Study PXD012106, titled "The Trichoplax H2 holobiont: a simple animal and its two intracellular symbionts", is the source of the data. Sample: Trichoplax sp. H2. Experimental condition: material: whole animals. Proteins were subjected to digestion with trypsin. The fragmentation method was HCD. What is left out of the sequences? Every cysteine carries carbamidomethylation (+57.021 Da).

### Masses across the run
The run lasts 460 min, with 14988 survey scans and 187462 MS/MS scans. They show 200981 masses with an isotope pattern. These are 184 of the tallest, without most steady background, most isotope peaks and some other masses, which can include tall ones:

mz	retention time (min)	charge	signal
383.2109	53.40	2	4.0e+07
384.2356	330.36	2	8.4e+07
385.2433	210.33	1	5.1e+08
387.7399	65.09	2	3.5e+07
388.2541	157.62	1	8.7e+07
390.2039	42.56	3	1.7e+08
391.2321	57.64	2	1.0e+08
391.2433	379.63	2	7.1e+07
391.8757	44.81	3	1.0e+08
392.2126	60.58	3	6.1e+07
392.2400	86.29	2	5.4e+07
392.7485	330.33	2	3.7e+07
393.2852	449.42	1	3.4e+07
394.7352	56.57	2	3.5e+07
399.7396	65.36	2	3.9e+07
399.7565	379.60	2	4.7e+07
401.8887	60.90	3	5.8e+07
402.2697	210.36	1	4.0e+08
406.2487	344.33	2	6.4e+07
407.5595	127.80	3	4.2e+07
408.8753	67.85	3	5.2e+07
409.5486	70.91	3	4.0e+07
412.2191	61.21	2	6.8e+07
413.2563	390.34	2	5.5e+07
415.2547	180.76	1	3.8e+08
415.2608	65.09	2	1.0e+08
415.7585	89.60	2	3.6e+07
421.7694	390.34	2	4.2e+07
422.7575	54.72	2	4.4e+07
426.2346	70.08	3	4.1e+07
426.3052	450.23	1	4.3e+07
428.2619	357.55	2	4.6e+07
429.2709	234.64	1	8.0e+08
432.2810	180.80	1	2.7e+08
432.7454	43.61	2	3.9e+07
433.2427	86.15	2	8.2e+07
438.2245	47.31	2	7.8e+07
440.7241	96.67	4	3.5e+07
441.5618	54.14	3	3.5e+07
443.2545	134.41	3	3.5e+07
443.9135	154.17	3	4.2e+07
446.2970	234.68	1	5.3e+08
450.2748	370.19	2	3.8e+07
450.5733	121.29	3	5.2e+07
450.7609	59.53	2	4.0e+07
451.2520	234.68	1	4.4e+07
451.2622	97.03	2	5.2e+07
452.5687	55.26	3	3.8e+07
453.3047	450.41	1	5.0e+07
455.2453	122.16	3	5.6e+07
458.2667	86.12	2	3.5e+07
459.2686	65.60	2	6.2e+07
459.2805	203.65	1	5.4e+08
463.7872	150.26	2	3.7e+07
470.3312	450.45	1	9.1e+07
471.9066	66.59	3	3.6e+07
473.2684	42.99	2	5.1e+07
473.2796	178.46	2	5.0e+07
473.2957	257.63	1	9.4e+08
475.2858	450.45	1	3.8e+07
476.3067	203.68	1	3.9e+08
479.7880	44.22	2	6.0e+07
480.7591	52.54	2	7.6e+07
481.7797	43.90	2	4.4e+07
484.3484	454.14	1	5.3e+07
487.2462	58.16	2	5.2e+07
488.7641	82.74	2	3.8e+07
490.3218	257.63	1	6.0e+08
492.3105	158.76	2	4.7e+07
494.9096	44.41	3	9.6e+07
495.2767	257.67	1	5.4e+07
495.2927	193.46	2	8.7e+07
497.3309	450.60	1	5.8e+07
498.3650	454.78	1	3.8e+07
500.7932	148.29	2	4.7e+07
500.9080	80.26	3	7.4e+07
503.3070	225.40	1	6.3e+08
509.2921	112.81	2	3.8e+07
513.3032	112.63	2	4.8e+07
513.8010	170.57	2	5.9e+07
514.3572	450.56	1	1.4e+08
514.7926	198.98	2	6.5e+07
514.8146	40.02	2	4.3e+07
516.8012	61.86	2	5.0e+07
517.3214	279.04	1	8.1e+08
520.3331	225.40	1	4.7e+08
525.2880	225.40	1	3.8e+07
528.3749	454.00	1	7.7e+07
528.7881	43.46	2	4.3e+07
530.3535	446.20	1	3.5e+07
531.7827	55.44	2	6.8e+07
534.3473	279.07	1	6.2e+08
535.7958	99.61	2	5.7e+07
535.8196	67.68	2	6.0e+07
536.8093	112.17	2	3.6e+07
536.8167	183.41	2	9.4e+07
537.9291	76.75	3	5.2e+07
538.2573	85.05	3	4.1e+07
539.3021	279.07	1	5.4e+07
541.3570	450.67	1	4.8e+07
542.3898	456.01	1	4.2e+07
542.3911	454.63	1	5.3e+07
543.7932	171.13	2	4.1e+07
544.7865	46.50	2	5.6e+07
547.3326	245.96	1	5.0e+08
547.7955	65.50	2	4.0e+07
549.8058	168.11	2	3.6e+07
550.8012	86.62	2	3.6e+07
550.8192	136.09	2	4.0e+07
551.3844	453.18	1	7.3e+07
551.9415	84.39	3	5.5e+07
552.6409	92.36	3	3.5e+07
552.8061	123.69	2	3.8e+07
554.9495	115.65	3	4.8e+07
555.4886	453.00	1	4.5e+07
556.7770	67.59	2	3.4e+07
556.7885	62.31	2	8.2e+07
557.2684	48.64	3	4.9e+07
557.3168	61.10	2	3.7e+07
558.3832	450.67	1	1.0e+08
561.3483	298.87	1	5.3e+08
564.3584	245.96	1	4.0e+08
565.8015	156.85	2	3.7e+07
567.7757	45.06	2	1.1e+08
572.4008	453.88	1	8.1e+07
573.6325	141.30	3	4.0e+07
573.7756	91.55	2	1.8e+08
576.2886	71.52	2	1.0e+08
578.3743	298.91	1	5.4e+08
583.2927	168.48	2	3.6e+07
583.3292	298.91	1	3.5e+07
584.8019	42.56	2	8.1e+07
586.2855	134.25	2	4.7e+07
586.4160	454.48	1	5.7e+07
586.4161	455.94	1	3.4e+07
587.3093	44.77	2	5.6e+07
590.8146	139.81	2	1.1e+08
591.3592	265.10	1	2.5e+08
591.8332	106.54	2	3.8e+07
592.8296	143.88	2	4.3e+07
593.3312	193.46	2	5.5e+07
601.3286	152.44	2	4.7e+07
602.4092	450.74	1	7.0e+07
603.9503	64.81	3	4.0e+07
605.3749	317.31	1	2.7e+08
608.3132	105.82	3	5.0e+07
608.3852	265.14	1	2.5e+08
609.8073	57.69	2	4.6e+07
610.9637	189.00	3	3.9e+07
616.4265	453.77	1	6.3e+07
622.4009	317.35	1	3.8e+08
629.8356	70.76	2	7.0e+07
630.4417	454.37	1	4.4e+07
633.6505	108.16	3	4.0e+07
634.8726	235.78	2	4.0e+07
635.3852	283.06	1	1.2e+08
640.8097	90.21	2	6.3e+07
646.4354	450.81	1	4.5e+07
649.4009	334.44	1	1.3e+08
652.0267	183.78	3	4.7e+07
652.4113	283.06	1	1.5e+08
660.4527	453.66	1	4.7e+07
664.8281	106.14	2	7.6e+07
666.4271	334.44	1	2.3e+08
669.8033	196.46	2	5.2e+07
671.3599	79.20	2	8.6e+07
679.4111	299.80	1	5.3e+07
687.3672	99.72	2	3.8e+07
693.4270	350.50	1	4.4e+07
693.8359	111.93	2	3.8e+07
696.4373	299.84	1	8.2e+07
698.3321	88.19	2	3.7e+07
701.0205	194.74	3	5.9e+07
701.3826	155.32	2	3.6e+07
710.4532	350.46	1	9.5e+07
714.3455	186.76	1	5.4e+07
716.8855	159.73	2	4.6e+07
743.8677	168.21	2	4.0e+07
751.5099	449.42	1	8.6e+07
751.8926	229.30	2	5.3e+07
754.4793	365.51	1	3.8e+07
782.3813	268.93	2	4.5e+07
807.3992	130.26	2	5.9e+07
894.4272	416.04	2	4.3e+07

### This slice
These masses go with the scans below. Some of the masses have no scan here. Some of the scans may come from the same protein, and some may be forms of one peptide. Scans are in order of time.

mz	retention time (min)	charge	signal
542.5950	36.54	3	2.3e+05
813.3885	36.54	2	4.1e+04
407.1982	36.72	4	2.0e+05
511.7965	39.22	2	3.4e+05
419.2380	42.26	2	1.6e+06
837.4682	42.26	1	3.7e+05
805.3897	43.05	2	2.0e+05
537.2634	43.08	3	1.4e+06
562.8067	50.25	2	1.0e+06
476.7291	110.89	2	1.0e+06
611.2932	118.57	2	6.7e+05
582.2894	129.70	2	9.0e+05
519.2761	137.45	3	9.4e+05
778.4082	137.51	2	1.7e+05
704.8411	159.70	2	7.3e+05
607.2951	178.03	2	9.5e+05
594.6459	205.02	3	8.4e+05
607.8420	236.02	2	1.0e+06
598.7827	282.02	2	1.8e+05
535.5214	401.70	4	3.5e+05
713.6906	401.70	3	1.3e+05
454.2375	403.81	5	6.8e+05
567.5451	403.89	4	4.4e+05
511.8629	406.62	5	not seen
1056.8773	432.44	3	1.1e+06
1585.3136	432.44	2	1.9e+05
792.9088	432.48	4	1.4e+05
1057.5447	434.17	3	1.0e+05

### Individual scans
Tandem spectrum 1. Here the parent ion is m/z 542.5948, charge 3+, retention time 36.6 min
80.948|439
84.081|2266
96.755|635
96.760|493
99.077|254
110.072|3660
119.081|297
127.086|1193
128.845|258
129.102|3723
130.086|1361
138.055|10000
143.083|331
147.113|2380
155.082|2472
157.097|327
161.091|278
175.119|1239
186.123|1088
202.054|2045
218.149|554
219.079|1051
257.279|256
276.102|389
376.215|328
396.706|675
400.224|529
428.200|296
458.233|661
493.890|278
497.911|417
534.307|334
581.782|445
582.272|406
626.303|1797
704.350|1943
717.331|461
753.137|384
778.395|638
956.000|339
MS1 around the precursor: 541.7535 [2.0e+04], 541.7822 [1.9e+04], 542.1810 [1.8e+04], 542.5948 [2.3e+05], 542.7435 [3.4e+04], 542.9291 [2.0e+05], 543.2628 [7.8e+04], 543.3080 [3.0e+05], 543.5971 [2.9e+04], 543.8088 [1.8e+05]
Candidates, best first: {"AM[Oxidation]GVAQHHDSVTGTAK": "almost certain, 99%"}
Annotated peaks:
y1-H2O: 129.102
H immonium: 110.072
b2-CH4SO: 155.082
y1: 147.113
K-NH3 immonium: 84.081
y14++: 704.350
y12++: 626.303
y1-NH3: 130.086
b2: 219.079
y9++: 458.233
y8: 778.395
y2: 218.149
y11-H2O++: 581.782
y11-NH3++: 582.272
b3: 276.102
y4: 376.215
b5-H2O: 428.200

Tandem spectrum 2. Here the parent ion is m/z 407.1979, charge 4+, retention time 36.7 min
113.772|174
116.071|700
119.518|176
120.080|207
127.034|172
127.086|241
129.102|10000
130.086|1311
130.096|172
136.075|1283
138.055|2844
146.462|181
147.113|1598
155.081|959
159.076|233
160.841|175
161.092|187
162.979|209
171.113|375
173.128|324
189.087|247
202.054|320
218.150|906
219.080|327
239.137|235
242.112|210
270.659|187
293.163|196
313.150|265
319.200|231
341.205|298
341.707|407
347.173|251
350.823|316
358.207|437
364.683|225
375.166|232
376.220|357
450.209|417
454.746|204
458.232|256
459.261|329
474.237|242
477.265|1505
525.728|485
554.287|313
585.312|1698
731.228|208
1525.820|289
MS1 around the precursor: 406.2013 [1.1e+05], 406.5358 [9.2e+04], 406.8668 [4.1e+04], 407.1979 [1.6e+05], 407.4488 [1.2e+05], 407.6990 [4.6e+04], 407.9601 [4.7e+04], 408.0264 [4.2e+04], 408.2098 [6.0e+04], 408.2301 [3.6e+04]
Same neutral mass as scan 1, at another charge and at about the same time. The peaks in common include scan 1's b2, y1, y2, y4 and y9++.
Candidates, best first: {"AM[Oxidation]GVAQHHDSVTGTAK": "almost certain, 99%"}
Annotated peaks:
y1-H2O: 129.102
y1: 147.113
y5: 477.265
y1-NH3: 130.086
b2-CH4SO: 155.081
y2: 218.150
b10++: 525.728
y4-H2O: 358.207
y4: 376.220
y5-H2O: 459.261
b2: 219.080
b10+++: 350.823
y9++: 458.232
a4: 347.173
y5++: 239.137
b4: 375.166
y3: 319.200

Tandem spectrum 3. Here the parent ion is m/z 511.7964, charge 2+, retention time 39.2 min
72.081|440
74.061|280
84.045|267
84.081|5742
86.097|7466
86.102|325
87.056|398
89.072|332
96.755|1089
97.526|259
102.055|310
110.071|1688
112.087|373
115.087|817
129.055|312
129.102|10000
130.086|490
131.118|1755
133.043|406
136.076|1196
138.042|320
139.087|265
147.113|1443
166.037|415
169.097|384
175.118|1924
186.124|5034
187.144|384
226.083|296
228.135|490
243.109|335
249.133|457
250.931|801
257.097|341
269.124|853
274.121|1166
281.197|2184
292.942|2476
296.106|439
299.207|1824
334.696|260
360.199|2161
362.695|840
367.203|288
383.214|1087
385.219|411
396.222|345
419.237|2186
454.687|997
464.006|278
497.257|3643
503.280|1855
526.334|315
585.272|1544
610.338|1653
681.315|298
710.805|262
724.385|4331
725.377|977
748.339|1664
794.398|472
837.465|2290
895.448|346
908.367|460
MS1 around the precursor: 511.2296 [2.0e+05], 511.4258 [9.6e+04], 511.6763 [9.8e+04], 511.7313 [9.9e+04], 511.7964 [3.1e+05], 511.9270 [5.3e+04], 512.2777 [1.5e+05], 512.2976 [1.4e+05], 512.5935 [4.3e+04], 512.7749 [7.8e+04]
Candidates, best first: {"GKINLHANR": "almost certain, 99%"}
Annotated peaks:
L/I immonium: 86.097
K-NH3 immonium: 84.081
b2: 186.124
y6: 724.385
y4: 497.257
y7: 837.465
y7++: 419.237
b3-H2O: 281.197
y3: 360.199
y1: 175.118
p-NH3++: 503.280
b3: 299.207
H immonium: 110.071
y5: 610.338
y6++: 362.695
IN internal: 228.135
y4++: 249.133
N immonium: 87.056
b2-NH3: 169.097
R-NH3 immonium: 112.087
b4-NH3: 396.222
b5: 526.334
Further peaks fit a co-eluting peptide: ICYSDHAR (2+), giving b2 274.121, y3 383.214, y5 585.272, y6 748.339, y7 908.367

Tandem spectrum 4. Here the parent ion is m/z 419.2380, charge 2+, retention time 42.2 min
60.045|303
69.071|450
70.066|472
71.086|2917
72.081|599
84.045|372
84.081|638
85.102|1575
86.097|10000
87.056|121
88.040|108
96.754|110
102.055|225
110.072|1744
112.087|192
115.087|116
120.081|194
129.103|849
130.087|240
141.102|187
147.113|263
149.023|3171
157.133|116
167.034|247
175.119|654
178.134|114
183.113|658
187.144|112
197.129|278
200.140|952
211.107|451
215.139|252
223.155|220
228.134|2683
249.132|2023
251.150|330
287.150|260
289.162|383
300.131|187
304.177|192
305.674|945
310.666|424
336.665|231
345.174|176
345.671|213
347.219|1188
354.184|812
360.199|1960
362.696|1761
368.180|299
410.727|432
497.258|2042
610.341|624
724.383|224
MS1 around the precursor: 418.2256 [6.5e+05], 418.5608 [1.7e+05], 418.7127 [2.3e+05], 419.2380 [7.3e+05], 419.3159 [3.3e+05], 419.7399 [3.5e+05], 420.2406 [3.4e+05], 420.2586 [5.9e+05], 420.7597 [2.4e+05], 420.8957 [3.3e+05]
Relative to scan 3, this peptide measures about 185.12 Da lighter. Shared peaks include that scan's y1, y3, y4, y4++, y5, y6 and y6++.
Candidates, best first: {"INLHANR": "almost certain, 99%"}
Annotated peaks:
L/I immonium: 86.097
b2: 228.134
y4: 497.258
y4++: 249.132
y3: 360.199
y6++: 362.696
H immonium: 110.072
a2: 200.140
y5++: 305.674
y6-NH3++: 354.184
y1: 175.119
y5: 610.341
b2-NH3: 211.107
p-NH3++: 410.727
y2: 289.162
LH internal: 251.150
y6: 724.383
LH-CO internal: 223.155
R-NH3 immonium: 112.087
N immonium: 87.056

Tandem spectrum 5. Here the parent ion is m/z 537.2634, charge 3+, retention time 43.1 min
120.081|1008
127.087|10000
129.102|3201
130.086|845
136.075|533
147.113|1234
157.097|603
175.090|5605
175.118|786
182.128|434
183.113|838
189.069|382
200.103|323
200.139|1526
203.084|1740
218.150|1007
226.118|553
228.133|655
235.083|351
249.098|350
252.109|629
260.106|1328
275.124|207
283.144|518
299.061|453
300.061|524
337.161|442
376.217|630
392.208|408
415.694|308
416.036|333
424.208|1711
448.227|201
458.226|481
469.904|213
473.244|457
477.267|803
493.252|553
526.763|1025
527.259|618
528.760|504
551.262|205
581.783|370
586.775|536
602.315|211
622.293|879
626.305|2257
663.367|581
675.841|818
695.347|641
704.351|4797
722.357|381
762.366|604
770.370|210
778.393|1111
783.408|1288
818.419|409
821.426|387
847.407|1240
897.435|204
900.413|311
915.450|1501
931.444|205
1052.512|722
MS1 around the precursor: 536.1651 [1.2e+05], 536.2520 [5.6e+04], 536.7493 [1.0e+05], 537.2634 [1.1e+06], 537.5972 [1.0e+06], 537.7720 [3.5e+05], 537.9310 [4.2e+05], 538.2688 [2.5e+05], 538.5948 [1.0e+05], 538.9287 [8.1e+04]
Against scan 2, this peptide measures about 15.99 Da lighter. Shared peaks include that scan's y1, y2, y4, y5 and y9++. Shifted by that mass: scan 2's b2 to 203.084.
Candidates, best first: {"AMGVAQHHDSVTGTAK": "almost certain, 99%"}
Annotated peaks:
a2: 175.090
y14++: 704.351
y1-H2O: 129.102
y12++: 626.305
b2: 203.084
y2-H2O: 200.139
y9: 915.450
b3: 260.106
y1: 147.113
y8: 778.393
y10++: 526.763
y2: 218.150
y1-NH3: 130.086
y13++: 675.841
y5: 477.267
y10: 1052.512
GVA internal: 228.133
y14-H2O++: 695.347
y4: 376.217
GV internal: 157.097
y7: 663.367
y9++: 458.226
AQH internal: 337.161
MG internal: 189.069
y11-H2O++: 581.783
AQ internal: 200.103
y14+++: 469.904
HH internal: 275.124
y9-H2O: 897.435

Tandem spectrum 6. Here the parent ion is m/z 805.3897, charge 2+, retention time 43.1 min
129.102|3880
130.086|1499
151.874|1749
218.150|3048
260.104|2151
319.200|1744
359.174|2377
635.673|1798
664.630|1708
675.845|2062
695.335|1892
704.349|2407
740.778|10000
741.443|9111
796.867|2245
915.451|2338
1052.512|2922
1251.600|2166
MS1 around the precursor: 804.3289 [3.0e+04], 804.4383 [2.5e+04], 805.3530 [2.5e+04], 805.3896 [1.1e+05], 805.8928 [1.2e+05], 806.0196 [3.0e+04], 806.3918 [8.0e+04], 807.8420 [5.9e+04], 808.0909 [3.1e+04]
The same neutral mass as scan 5, in a different charge state and at about the same time. The peaks in common include scan 5's b3, y2, y9, y10, y13++ and y14++.
Candidates, best first: {"AMGVAQHHDSVTGTAK": "highly likely, 90%"}
Annotated peaks:
y1-H2O: 129.102
y2: 218.150
y10: 1052.512
y14++: 704.349
b4: 359.174
y9: 915.451
p-NH3++: 796.867
y12: 1251.600
b3: 260.104
y13++: 675.845
b7: 695.335
y3: 319.200
y1-NH3: 130.086

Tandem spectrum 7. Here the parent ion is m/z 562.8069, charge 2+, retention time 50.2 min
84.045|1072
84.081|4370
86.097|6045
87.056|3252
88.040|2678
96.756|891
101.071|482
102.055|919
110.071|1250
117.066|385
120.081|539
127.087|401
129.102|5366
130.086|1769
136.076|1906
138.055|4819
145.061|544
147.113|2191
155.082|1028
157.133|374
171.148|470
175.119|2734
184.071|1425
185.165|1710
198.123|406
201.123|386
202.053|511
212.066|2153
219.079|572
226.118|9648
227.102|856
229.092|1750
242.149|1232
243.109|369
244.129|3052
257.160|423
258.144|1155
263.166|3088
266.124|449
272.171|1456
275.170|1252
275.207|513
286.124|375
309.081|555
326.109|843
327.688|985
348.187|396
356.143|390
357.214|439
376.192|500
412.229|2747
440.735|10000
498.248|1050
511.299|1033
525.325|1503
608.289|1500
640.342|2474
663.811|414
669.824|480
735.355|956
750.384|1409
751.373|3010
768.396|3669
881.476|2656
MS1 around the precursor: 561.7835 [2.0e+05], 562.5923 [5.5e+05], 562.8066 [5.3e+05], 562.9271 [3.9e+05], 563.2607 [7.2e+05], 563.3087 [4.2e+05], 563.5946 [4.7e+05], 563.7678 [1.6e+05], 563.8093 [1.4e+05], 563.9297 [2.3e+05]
Candidates, best first: {"GSVIQEVHQK": "almost certain, 99%"}
Annotated peaks:
b3-H2O: 226.118
L/I immonium: 86.097
y1-H2O: 129.102
K-NH3 immonium: 84.081
y6: 768.396
b3: 244.129
y6-NH3: 751.373
y3: 412.229
y7: 881.476
y5: 640.342
y1: 147.113
y1-NH3: 130.086
y6-H2O: 750.384
y2: 275.170
H immonium: 110.071
y2-NH3: 258.144
E-H2O immonium: 84.045
y4: 511.299
E immonium: 102.055
b2: 145.061
y6-NH3++: 376.192
Q immonium: 101.071
b4: 357.214
y2-H2O: 257.160
a2: 117.066

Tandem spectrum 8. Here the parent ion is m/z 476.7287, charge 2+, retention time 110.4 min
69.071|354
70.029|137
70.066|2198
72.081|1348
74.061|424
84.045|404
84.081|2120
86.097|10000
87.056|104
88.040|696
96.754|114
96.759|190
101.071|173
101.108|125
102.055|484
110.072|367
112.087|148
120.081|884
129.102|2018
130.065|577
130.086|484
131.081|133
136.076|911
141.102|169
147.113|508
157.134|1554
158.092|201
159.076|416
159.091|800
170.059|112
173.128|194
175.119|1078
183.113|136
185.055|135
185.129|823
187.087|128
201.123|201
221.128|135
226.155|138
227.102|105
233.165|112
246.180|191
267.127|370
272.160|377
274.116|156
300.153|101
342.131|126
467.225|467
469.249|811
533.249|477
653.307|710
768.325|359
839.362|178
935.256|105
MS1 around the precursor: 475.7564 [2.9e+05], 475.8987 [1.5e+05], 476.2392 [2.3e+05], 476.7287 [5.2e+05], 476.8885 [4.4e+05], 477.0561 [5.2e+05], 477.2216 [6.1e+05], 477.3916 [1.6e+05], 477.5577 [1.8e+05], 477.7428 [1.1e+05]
Candidates, best first: {"IADWYER": "almost certain, 98%"}
Annotated peaks:
L/I immonium: 86.097
a2: 157.134
y1: 175.119
Y immonium: 136.076
b2: 185.129
W immonium: 159.091
y4: 653.307
D immonium: 88.040
E immonium: 102.055
y3: 467.225
E-H2O immonium: 84.045
a3: 272.160
y5: 768.325
y1-NH3: 158.092
y6: 839.362
R-NH3 immonium: 112.087
b3: 300.153

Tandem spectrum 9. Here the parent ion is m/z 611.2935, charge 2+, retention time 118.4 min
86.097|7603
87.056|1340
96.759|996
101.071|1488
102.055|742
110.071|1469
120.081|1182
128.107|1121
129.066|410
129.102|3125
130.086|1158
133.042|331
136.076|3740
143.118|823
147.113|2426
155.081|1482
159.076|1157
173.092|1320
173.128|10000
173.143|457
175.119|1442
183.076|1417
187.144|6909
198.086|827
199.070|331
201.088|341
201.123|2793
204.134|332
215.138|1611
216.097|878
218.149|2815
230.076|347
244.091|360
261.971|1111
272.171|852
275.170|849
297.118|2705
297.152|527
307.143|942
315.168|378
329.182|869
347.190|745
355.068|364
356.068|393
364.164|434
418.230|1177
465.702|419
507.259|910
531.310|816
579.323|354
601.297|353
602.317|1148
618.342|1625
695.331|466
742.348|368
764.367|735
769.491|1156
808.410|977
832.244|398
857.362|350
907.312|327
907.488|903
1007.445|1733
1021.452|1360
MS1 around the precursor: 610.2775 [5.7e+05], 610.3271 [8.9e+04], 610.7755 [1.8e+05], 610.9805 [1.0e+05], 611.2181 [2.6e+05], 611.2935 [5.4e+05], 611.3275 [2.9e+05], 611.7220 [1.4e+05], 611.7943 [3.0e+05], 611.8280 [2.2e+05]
Candidates, best first: {"TLDQYYYGAK": "almost certain, 99%"}
Annotated peaks:
L/I immonium: 86.097
a2: 187.144
Y immonium: 136.076
y1-H2O: 129.102
y2: 218.149
y2-NH3: 201.123
y1: 147.113
y8: 1007.445
b2: 215.138
Q immonium: 101.071
y1-NH3: 130.086
y3: 275.170
y6: 764.367
y5: 601.297

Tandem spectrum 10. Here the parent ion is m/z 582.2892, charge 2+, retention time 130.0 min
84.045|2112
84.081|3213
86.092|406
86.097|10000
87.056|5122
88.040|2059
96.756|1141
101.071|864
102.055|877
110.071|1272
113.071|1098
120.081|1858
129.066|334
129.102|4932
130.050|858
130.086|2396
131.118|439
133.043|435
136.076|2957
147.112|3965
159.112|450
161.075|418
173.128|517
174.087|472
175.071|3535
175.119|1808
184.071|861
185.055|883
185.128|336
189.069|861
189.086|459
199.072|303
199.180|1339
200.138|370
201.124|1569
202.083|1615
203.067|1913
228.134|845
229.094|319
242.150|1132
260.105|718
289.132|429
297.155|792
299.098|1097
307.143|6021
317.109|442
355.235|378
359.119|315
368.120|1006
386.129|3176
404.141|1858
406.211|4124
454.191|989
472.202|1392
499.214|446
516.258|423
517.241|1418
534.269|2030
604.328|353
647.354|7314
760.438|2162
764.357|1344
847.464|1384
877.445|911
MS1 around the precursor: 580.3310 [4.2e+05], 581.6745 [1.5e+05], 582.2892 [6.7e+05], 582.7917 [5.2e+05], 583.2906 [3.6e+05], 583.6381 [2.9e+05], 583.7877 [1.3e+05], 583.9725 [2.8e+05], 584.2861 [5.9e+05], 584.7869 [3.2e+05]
Candidates, best first: {"DSNSILQVCK": "almost certain, 99%"}
Annotated peaks:
L/I immonium: 86.097
y5: 647.354
y2: 307.143
N immonium: 87.056
y1-H2O: 129.102
y3: 406.211
y1: 147.112
a2: 175.071
K-NH3 immonium: 84.081
b4-H2O: 386.129
y1-NH3: 130.086
y6: 760.438
Q-NH3 immonium: 84.045
a1: 88.040
y4: 534.269
b2: 203.067
b4: 404.141
SN internal: 202.083
SI internal: 201.124
y4-NH3: 517.241
y7: 847.464
LQ internal: 242.150
b3-H2O: 299.098
b2-H2O: 185.055
Q immonium: 101.071
SN-H2O internal: 184.071
QV internal: 228.134
VC internal: 260.105
SI-CO internal: 173.128
SN-CO internal: 174.087
b5-H2O: 499.214
b3: 317.109
C(cam) immonium: 133.043
y2-H2O: 289.132
y9-NH3++: 516.258
ILQ internal: 355.235
QV-CO internal: 200.138

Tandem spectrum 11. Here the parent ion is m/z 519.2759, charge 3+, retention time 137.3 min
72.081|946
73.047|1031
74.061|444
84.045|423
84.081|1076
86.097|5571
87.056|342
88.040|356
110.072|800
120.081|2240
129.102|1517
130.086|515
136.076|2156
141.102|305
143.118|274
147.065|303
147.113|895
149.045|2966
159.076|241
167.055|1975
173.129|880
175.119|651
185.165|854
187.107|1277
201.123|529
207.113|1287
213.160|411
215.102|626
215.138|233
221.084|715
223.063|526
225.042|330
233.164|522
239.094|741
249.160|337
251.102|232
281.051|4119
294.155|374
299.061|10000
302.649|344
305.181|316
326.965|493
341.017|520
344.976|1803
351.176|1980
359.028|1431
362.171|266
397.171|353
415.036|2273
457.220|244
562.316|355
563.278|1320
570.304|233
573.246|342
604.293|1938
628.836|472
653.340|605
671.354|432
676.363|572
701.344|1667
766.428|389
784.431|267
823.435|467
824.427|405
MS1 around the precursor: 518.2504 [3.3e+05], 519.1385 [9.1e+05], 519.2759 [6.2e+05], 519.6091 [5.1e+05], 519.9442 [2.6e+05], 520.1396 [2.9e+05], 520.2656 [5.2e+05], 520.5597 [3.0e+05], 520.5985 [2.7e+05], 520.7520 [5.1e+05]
Candidates, best first: {"GVHYLTLAPPSDSAK": "almost certain, 99%"}
Annotated peaks:
L/I immonium: 86.097
Y immonium: 136.076
y7++: 351.176
y6: 604.293
y7: 701.344
a2: 129.102
K-NH3 immonium: 84.081
V immonium: 72.081
y1: 147.113
H immonium: 110.072
b6-H2O: 653.340
y2-NH3: 201.123
y1-NH3: 130.086
y1++: 74.061
b6: 671.354
b7-H2O: 766.428
b3: 294.155
D immonium: 88.040
PPSD internal: 397.171
y6++: 302.649
y3: 305.181
b7: 784.431
b4: 457.220
b5: 570.304

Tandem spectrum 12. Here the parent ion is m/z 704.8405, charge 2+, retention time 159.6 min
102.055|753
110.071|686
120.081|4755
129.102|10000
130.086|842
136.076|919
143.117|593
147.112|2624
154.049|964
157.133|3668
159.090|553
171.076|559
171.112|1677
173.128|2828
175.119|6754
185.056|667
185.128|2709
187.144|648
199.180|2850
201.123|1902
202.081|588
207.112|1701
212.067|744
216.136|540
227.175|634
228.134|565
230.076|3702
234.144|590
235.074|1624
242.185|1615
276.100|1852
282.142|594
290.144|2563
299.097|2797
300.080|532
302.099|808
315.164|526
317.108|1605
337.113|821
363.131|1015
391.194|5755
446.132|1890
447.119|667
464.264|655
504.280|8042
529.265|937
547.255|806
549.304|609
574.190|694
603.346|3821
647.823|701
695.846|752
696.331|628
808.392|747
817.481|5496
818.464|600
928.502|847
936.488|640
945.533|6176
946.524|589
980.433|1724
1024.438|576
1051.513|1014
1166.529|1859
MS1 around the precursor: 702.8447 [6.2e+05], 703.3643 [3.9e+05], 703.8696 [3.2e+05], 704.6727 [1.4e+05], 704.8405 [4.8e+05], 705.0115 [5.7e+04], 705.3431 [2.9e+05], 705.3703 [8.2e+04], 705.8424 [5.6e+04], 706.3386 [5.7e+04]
Candidates, best first: {"DNSM[Oxidation]QLTVLTDR": "almost certain, 99%"}
Annotated peaks:
y4: 504.280
y1: 175.119
y8: 945.533
y3: 391.194
y7: 817.481
y5: 603.346
b2: 230.076
TV-CO internal: 173.128
b3-H2O: 299.097
y2: 290.144
TV internal: 201.123
b4-H2O: 446.132
M[Oxidation]Q internal: 276.100
SM[Oxidation] internal: 235.074
b3: 317.108
SM[Oxidation]Q internal: 363.131
y8-NH3: 928.502
b2-H2O: 212.067
b5-H2O: 574.190
b4-NH3: 447.119
y8-H2O++: 464.264
p-NH3++: 696.331
a2: 202.081
b3-NH3: 300.080

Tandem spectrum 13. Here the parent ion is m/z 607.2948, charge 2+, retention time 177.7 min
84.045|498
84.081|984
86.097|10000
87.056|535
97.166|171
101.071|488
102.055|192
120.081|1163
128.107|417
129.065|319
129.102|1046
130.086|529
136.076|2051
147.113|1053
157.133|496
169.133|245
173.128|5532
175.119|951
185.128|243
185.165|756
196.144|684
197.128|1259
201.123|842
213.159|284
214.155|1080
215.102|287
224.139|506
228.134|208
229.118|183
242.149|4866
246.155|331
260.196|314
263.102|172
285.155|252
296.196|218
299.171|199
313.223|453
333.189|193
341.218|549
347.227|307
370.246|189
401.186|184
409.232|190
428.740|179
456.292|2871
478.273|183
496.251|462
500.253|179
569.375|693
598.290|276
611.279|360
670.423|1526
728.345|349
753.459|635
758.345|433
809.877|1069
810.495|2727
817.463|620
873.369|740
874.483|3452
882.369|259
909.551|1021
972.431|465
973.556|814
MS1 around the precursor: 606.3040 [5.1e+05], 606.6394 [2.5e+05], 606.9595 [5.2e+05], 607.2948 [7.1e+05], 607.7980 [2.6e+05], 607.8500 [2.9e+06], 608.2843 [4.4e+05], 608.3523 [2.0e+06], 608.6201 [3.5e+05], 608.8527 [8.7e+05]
Candidates, best first: {"QLVDFDYASR": "almost certain, 99%"}
Annotated peaks:
L/I immonium: 86.097
b2: 242.149
Y immonium: 136.076
F immonium: 120.081
a2: 214.155
y1: 175.119
LV-CO internal: 185.165
y7: 873.369
b3: 341.218
b2-H2O: 224.139
Q-NH3 immonium: 84.045
a1: 101.071
y4: 496.251
a3: 313.223
y6: 758.345
y5: 611.279
VD internal: 215.102
LV internal: 213.159
p-H2O++: 598.290
y3: 333.189
DF internal: 263.102

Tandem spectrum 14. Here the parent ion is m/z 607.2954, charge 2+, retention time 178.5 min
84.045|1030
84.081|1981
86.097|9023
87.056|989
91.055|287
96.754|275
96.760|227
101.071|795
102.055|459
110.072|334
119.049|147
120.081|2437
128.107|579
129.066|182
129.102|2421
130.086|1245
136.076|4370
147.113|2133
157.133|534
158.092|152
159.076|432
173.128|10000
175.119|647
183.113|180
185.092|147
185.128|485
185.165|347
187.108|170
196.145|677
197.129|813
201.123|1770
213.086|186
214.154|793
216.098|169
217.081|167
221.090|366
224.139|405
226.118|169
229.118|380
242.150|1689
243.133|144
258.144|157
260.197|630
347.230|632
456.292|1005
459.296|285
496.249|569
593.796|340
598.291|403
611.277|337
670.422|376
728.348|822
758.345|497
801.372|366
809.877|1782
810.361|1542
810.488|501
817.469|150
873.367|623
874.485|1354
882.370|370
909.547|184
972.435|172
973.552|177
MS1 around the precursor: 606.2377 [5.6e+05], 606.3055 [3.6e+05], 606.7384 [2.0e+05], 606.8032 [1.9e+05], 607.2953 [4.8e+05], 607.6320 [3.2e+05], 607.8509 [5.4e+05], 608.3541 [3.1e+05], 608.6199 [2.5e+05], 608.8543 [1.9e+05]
The same precursor as scan 13. The peaks in common include that scan's b2, y1, y4, y5, y6 and y7.
Candidates, best first: {"QLVDFDYASR": "almost certain, 99%"}
Annotated peaks:
L/I immonium: 86.097
Y immonium: 136.076
F immonium: 120.081
b2: 242.150
Q-NH3 immonium: 84.045
a1: 101.071
a2: 214.154
y1: 175.119
y7: 873.367
y4: 496.249
y6: 758.345
b2-H2O: 224.139
p-H2O++: 598.291
y5: 611.277
y8: 972.435
y1-NH3: 158.092

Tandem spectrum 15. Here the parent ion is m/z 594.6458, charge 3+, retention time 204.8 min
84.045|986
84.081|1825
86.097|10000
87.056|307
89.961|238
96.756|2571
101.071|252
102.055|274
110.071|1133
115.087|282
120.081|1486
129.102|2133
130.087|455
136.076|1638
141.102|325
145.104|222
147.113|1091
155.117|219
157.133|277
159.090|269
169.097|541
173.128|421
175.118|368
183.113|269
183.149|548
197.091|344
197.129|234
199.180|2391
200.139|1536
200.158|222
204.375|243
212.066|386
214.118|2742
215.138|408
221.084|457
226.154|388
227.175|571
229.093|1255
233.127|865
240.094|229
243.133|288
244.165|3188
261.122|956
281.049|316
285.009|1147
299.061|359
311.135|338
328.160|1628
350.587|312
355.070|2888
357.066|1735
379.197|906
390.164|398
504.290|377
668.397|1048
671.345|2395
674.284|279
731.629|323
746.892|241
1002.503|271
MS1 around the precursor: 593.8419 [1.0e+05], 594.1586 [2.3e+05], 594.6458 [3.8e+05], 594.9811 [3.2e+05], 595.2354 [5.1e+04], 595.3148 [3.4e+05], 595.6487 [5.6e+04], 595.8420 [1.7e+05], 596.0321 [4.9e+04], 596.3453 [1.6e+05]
Candidates, best first: {"VNNIPYEFHPIDVPK": "highly likely, 90%"}
Annotated peaks:
L/I immonium: 86.097
y2: 244.165
b2: 214.118
y11++: 671.345
y1-H2O: 129.102
K-NH3 immonium: 84.081
Y immonium: 136.076
b3: 328.160
F immonium: 120.081
NN internal: 229.093
H immonium: 110.071
y1: 147.113
y6: 668.397
E-H2O immonium: 84.045
PY internal: 261.122
PY-CO internal: 233.127
y1-NH3: 130.087
PYE internal: 390.164
y2-H2O: 226.154
b2-NH3: 197.091
b3-NH3: 311.135
N immonium: 87.056
E immonium: 102.055
VP internal: 197.129

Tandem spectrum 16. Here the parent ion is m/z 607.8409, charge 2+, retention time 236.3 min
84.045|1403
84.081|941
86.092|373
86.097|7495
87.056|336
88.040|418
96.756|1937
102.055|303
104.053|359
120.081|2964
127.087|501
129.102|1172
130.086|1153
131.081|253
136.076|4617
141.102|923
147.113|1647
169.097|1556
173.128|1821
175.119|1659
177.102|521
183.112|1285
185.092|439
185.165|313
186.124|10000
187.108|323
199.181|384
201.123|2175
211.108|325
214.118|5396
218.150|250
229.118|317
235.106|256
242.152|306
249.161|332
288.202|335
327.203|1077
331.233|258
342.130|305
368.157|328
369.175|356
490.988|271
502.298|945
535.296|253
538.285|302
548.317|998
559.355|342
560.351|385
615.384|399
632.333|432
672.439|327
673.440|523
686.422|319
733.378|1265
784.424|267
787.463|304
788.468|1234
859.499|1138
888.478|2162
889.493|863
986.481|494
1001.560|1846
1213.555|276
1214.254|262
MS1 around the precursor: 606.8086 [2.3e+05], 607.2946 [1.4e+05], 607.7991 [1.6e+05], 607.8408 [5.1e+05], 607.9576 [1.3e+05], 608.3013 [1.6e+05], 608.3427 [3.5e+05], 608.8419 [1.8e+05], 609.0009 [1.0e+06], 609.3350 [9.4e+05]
Candidates, best first: {"NVISDAIGNLAK": "almost certain, 99%"}
Annotated peaks:
a2: 186.124
L/I immonium: 86.097
b2: 214.118
y2-NH3: 201.123
y9: 888.478
y10: 1001.560
y1: 147.113
y1-H2O: 129.102
y1-NH3: 130.086
b3: 327.203
y5: 502.298
K-NH3 immonium: 84.081
D immonium: 88.040
y6: 615.384
a1: 87.056
y7: 686.422
AIG internal: 242.152
y8-NH3: 784.424
y3: 331.233
y2: 218.150

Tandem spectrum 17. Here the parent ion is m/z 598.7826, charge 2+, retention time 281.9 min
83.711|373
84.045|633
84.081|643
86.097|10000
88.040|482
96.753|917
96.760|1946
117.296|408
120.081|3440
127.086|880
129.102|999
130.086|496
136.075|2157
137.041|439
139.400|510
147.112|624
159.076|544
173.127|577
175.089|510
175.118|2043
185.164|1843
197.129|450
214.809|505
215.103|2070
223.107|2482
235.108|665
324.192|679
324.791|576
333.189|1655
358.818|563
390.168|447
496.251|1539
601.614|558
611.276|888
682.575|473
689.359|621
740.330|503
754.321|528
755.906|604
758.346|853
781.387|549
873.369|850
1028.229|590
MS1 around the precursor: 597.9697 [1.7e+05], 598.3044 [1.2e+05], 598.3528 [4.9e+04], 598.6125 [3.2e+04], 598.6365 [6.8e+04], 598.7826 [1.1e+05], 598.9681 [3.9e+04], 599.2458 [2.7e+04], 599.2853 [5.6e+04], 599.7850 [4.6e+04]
Compared with scan 13, this peptide measures about 17.02 Da lighter. Recurring here: scan 13's y1, y3, y4, y5, y6 and y7. Moved by the same mass: scan 13's b3 to 324.192.
Candidates, best first: {"[Gln->pyro-Glu]-QLVDFDYASR": "almost certain, 99%"}
Annotated peaks:
L/I immonium: 86.097
F immonium: 120.081
Y immonium: 136.075
VD internal: 215.103
y1: 175.118
y3: 333.189
y4: 496.251
y5: 611.276
y6: 758.346
y7: 873.369
b3: 324.192
YA internal: 235.108
a1: 84.045
AS internal: 159.076
y6-H2O: 740.330
D immonium: 88.040
a2: 197.129

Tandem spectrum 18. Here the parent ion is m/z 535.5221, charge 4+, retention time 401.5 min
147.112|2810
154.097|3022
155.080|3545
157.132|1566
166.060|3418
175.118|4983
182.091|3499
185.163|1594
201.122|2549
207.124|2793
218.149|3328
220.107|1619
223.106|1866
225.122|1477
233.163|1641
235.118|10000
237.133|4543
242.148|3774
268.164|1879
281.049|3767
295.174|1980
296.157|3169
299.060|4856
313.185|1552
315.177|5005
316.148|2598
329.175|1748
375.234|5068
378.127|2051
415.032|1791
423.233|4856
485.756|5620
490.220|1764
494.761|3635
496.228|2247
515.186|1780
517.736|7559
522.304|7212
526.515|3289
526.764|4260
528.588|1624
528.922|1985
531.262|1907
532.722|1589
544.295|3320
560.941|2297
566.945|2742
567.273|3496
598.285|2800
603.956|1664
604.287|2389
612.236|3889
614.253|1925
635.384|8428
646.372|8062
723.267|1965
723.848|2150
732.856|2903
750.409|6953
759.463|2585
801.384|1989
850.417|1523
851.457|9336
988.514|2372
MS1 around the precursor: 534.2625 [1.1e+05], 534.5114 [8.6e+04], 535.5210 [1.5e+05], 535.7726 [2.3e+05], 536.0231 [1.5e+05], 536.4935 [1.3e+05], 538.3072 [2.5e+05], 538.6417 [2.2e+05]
Candidates, best first: {"QALQPHFDDVHTDIFSLR": "almost certain, 99%"}
Annotated peaks:
PH internal: 235.118
y7: 851.457
y5: 635.384
b9-H2O++: 517.736
y4: 522.304
y6: 750.409
y8-H2O++: 485.756
y3: 375.234
y1: 175.118
b4-H2O: 423.233
VH internal: 237.133
PHFDD internal: 612.236
LQ internal: 242.148
y8++: 494.761
b2-H2O: 182.091
b10-H2O++: 567.273
y9++: 544.295
b3-NH3: 296.157
y12++: 732.856
PH-CO internal: 207.124
y14+++: 566.945
SL internal: 201.122
y8: 988.514
y12-H2O++: 723.848
FDD internal: 378.127
y13++: 801.384
b3-H2O: 295.174
p-NH3++++: 531.262
HFDD internal: 515.186
b6-H2O++: 329.175
b3: 313.185

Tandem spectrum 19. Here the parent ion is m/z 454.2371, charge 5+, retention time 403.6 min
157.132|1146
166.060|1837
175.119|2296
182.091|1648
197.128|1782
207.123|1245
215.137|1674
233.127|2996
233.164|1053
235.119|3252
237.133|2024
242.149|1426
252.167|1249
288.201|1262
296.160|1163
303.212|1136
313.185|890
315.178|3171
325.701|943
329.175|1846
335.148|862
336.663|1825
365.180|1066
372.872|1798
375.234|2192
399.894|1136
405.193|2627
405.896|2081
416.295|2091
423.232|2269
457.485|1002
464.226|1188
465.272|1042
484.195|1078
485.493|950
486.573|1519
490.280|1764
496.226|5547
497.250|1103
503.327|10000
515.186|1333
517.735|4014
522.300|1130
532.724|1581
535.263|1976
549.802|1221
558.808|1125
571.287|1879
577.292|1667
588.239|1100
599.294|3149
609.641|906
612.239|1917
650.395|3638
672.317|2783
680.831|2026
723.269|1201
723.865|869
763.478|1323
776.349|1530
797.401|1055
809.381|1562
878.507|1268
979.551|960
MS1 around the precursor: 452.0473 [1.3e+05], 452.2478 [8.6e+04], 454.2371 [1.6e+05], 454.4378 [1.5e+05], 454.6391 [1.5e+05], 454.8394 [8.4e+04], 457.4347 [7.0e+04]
Relative to scan 18, the neutral mass is about 128.09 Da heavier. The peaks in common include scan 18's b3. Shifted by that mass: scan 18's y1 to 303.212 (y2 here), y3 to 503.327 (y4 here), y4 to 650.395 (y5 here), y5 to 763.478 (y6 here), y6 to 878.507 (y7 here).
Candidates, best first: {"QALQPHFDDVHTDIFSLRK": "almost certain, 99%"}
Annotated peaks:
y4: 503.327
b9-H2O++: 517.735
y5: 650.395
b4-H2O: 423.232
y3: 416.295
y10+++: 405.896
PHFDD internal: 612.239
b6-H2O++: 329.175
y9+++: 372.872
y8++: 490.280
y14+++: 577.292
b2-H2O: 182.091
b14++: 809.381
HFDD internal: 515.186
y6: 763.478
y7: 878.507
y4++: 252.167
y9-H2O++: 549.802
b3-NH3: 296.160
y2: 303.212
y9++: 558.808
y8: 979.551
y5++: 325.701
y15+++: 609.641
b3: 313.185

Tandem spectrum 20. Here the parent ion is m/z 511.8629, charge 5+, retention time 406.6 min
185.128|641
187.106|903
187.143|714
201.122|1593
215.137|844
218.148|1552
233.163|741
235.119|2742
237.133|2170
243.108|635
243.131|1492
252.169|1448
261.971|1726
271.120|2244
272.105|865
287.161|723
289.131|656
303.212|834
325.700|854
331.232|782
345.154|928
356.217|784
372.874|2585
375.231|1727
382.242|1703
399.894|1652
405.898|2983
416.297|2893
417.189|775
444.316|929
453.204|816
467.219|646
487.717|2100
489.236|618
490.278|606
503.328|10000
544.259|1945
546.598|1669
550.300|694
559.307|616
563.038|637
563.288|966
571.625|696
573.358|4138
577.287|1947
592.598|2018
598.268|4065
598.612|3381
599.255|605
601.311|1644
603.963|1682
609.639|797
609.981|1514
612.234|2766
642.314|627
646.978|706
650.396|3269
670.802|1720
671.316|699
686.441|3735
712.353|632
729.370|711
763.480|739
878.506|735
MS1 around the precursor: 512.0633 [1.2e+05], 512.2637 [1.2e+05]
Relative to scan 19, the neutral mass is about 288.13 Da heavier. The peaks in common include scan 19's y5++, y6, y7, y8++, y9+++, y10+++, y14+++ and y15+++. Moved by the same mass: scan 19's b3 to 601.311 (b5 here).
Candidates, best first: {"CKQALQPHFDDVHTDIFSLRK": "almost certain, 99%"}
Annotated peaks:
y4: 503.328
b15+++: 598.268
y5: 650.396
y10+++: 405.898
y3: 416.297
PHFDD internal: 612.234
PH internal: 235.119
y9+++: 372.874
b2-H2O: 271.120
VH internal: 237.133
y14+++: 577.287
b11++: 670.802
y6++: 382.242
b5: 601.311
SL internal: 201.122
y4++: 252.169
b2-NH3: 272.105
y5++: 325.700
y2: 303.212
DVHT internal: 453.204
y15+++: 609.639
b3: 417.189
y6: 763.480
y7: 878.506
b6: 729.370
y9-NH3++: 550.300
b2: 289.131
HTDI internal: 467.219
AL internal: 185.128
y8++: 490.278

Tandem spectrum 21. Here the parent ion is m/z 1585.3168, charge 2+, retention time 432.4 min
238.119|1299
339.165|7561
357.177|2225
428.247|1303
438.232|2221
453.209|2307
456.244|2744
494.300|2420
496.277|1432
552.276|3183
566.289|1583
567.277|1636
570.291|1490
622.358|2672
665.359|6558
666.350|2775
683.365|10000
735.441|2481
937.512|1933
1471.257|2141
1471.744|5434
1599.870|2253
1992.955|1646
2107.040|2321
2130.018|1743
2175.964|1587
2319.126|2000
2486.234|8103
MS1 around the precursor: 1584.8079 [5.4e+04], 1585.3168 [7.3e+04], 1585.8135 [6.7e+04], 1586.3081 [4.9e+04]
Candidates, best first: {"INPTGTVPALVDDEFSLFESVAMIQYLAK as its M+1 isotope": "highly likely, 90%"}
Annotated peaks:
b7: 683.365
y22: 2486.234
b7-H2O: 665.359
b7-NH3: 666.350
PTGTV internal: 456.244
y5: 622.358
y6: 735.441
y4: 494.300
y14: 1599.870
PTGT internal: 357.177
y27++: 1471.257
y8: 937.512
b6-NH3: 567.277
b6-H2O: 566.289
PALVD internal: 496.277

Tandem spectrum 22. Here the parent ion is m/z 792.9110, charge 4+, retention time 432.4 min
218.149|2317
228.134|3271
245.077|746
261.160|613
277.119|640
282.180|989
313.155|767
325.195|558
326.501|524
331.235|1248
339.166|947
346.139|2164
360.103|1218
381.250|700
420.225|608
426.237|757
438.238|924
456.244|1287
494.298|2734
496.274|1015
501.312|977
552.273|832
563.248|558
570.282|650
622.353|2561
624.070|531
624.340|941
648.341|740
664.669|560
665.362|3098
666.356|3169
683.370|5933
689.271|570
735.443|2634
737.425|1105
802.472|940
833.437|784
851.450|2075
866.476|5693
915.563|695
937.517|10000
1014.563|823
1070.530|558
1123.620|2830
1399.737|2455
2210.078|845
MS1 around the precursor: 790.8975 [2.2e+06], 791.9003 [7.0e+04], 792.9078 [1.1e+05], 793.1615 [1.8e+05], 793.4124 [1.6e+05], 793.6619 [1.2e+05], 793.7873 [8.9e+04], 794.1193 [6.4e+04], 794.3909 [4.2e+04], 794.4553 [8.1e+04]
Candidates, best first: {"INPTGTVPALVDDEFSLFESVAMIQYLAK": "highly likely, 90%"}
Annotated peaks:
y8: 937.517
b7: 683.370
y7: 866.476
b2: 228.134
b7-NH3: 666.356
b7-H2O: 665.362
y10: 1123.620
y4: 494.298
y6: 735.443
y5: 622.353
y12: 1399.737
y2: 218.149
b9: 851.450
PTGTV internal: 456.244
y3: 331.235
DDE internal: 360.103
PALVD internal: 496.274
PAL internal: 282.180
b9-H2O: 833.437
b4: 426.237
DE internal: 245.077
VPAL internal: 381.250
EF internal: 277.119
LF internal: 261.160

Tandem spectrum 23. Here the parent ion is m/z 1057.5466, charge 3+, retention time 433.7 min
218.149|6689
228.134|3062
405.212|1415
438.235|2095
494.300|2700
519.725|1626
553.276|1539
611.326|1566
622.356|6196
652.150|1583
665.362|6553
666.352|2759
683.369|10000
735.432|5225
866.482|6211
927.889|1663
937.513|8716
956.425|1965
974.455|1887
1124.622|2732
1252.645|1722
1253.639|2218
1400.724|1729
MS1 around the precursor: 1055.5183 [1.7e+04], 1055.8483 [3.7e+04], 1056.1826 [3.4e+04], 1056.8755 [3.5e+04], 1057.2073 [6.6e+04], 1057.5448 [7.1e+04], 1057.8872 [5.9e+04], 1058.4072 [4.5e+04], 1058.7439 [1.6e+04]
Candidates, best first: {"INPTGTVPALVDDEFSLFESVAMIQYLAK as its M+2 isotope": "highly likely, 90%"}
Annotated peaks:
b7: 683.369
y8: 937.513
y2: 218.149
b7-H2O: 665.362
y7: 866.482
y5: 622.356
y6: 735.432
b2: 228.134
b7-NH3: 666.352
y4: 494.300
y11 isotope: 1253.639
y11: 1252.645
IQY internal: 405.212

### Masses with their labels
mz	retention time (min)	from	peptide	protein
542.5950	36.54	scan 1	AM[Oxidation]GVAQHHDSVTGTAK	Alpha-mannosidase (B3RW05)
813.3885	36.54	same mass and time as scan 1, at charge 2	AM[Oxidation]GVAQHHDSVTGTAK	Alpha-mannosidase (B3RW05)
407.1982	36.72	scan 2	AM[Oxidation]GVAQHHDSVTGTAK	Alpha-mannosidase (B3RW05)
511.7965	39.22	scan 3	GKINLHANR	Glutathione transferase (B3S555)
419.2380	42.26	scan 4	INLHANR	Glutathione transferase (B3S555)
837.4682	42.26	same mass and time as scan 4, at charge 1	INLHANR	Glutathione transferase (B3S555)
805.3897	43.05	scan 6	AMGVAQHHDSVTGTAK	Alpha-mannosidase (B3RW05)
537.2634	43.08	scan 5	AMGVAQHHDSVTGTAK	Alpha-mannosidase (B3RW05)
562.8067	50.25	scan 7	GSVIQEVHQK	Alpha-mannosidase (B3RW05)
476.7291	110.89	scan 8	IADWYER	Glutathione transferase (B3S555)
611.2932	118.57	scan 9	TLDQYYYGAK	Alpha-mannosidase (B3RW05)
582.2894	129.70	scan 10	DSNSILQVCK	Alpha-mannosidase (B3RW05)
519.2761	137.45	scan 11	GVHYLTLAPPSDSAK	Alpha-mannosidase (B3RW05)
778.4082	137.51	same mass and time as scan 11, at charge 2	GVHYLTLAPPSDSAK	Alpha-mannosidase (B3RW05)
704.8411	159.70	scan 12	DNSM[Oxidation]QLTVLTDR	Alpha-mannosidase (B3RW05)
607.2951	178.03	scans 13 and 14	QLVDFDYASR	Alpha-mannosidase (B3RW05)
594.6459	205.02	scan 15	VNNIPYEFHPIDVPK	Glutathione transferase (B3S555)
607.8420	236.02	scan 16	NVISDAIGNLAK	Alpha-mannosidase (B3RW05)
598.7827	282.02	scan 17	[Gln->pyro-Glu]-QLVDFDYASR	Alpha-mannosidase (B3RW05)
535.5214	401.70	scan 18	QALQPHFDDVHTDIFSLR	Glutathione transferase (B3S555)
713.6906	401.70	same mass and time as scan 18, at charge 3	QALQPHFDDVHTDIFSLR	Glutathione transferase (B3S555)
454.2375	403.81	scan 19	QALQPHFDDVHTDIFSLRK	Glutathione transferase (B3S555)
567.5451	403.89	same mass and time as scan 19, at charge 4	QALQPHFDDVHTDIFSLRK	Glutathione transferase (B3S555)
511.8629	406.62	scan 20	CKQALQPHFDDVHTDIFSLRK	Glutathione transferase (B3S555)
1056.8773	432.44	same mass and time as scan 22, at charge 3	INPTGTVPALVDDEFSLFESVAMIQYLAK	Glutathione transferase (B3S555)
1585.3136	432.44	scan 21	INPTGTVPALVDDEFSLFESVAMIQYLAK as its M+1 isotope	Glutathione transferase (B3S555)
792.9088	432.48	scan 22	INPTGTVPALVDDEFSLFESVAMIQYLAK	Glutathione transferase (B3S555)
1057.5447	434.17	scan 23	INPTGTVPALVDDEFSLFESVAMIQYLAK as its M+2 isotope	Glutathione transferase (B3S555)

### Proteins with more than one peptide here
- Scans 1, 2, 5, 6, 7, 9, 10, 11, 12, 13, 14, 16 and 17: 8 peptides of Alpha-mannosidase (TRIADDRAFT_63890, B3RW05, Trichoplax adhaerens). These scans cover residues 57-66, 377-386, 406-431, 441-452, 667-676, 770-781 and 827-841 of its 994 residues.
- Scans 3, 4, 8, 15, 18, 19, 20, 21, 22 and 23: 8 peptides of Glutathione transferase (TRIADDRAFT_59202, B3S555, Trichoplax adhaerens). These scans cover residues 2-10, 24-38, 49-77 and 193-220 of its 220 residues.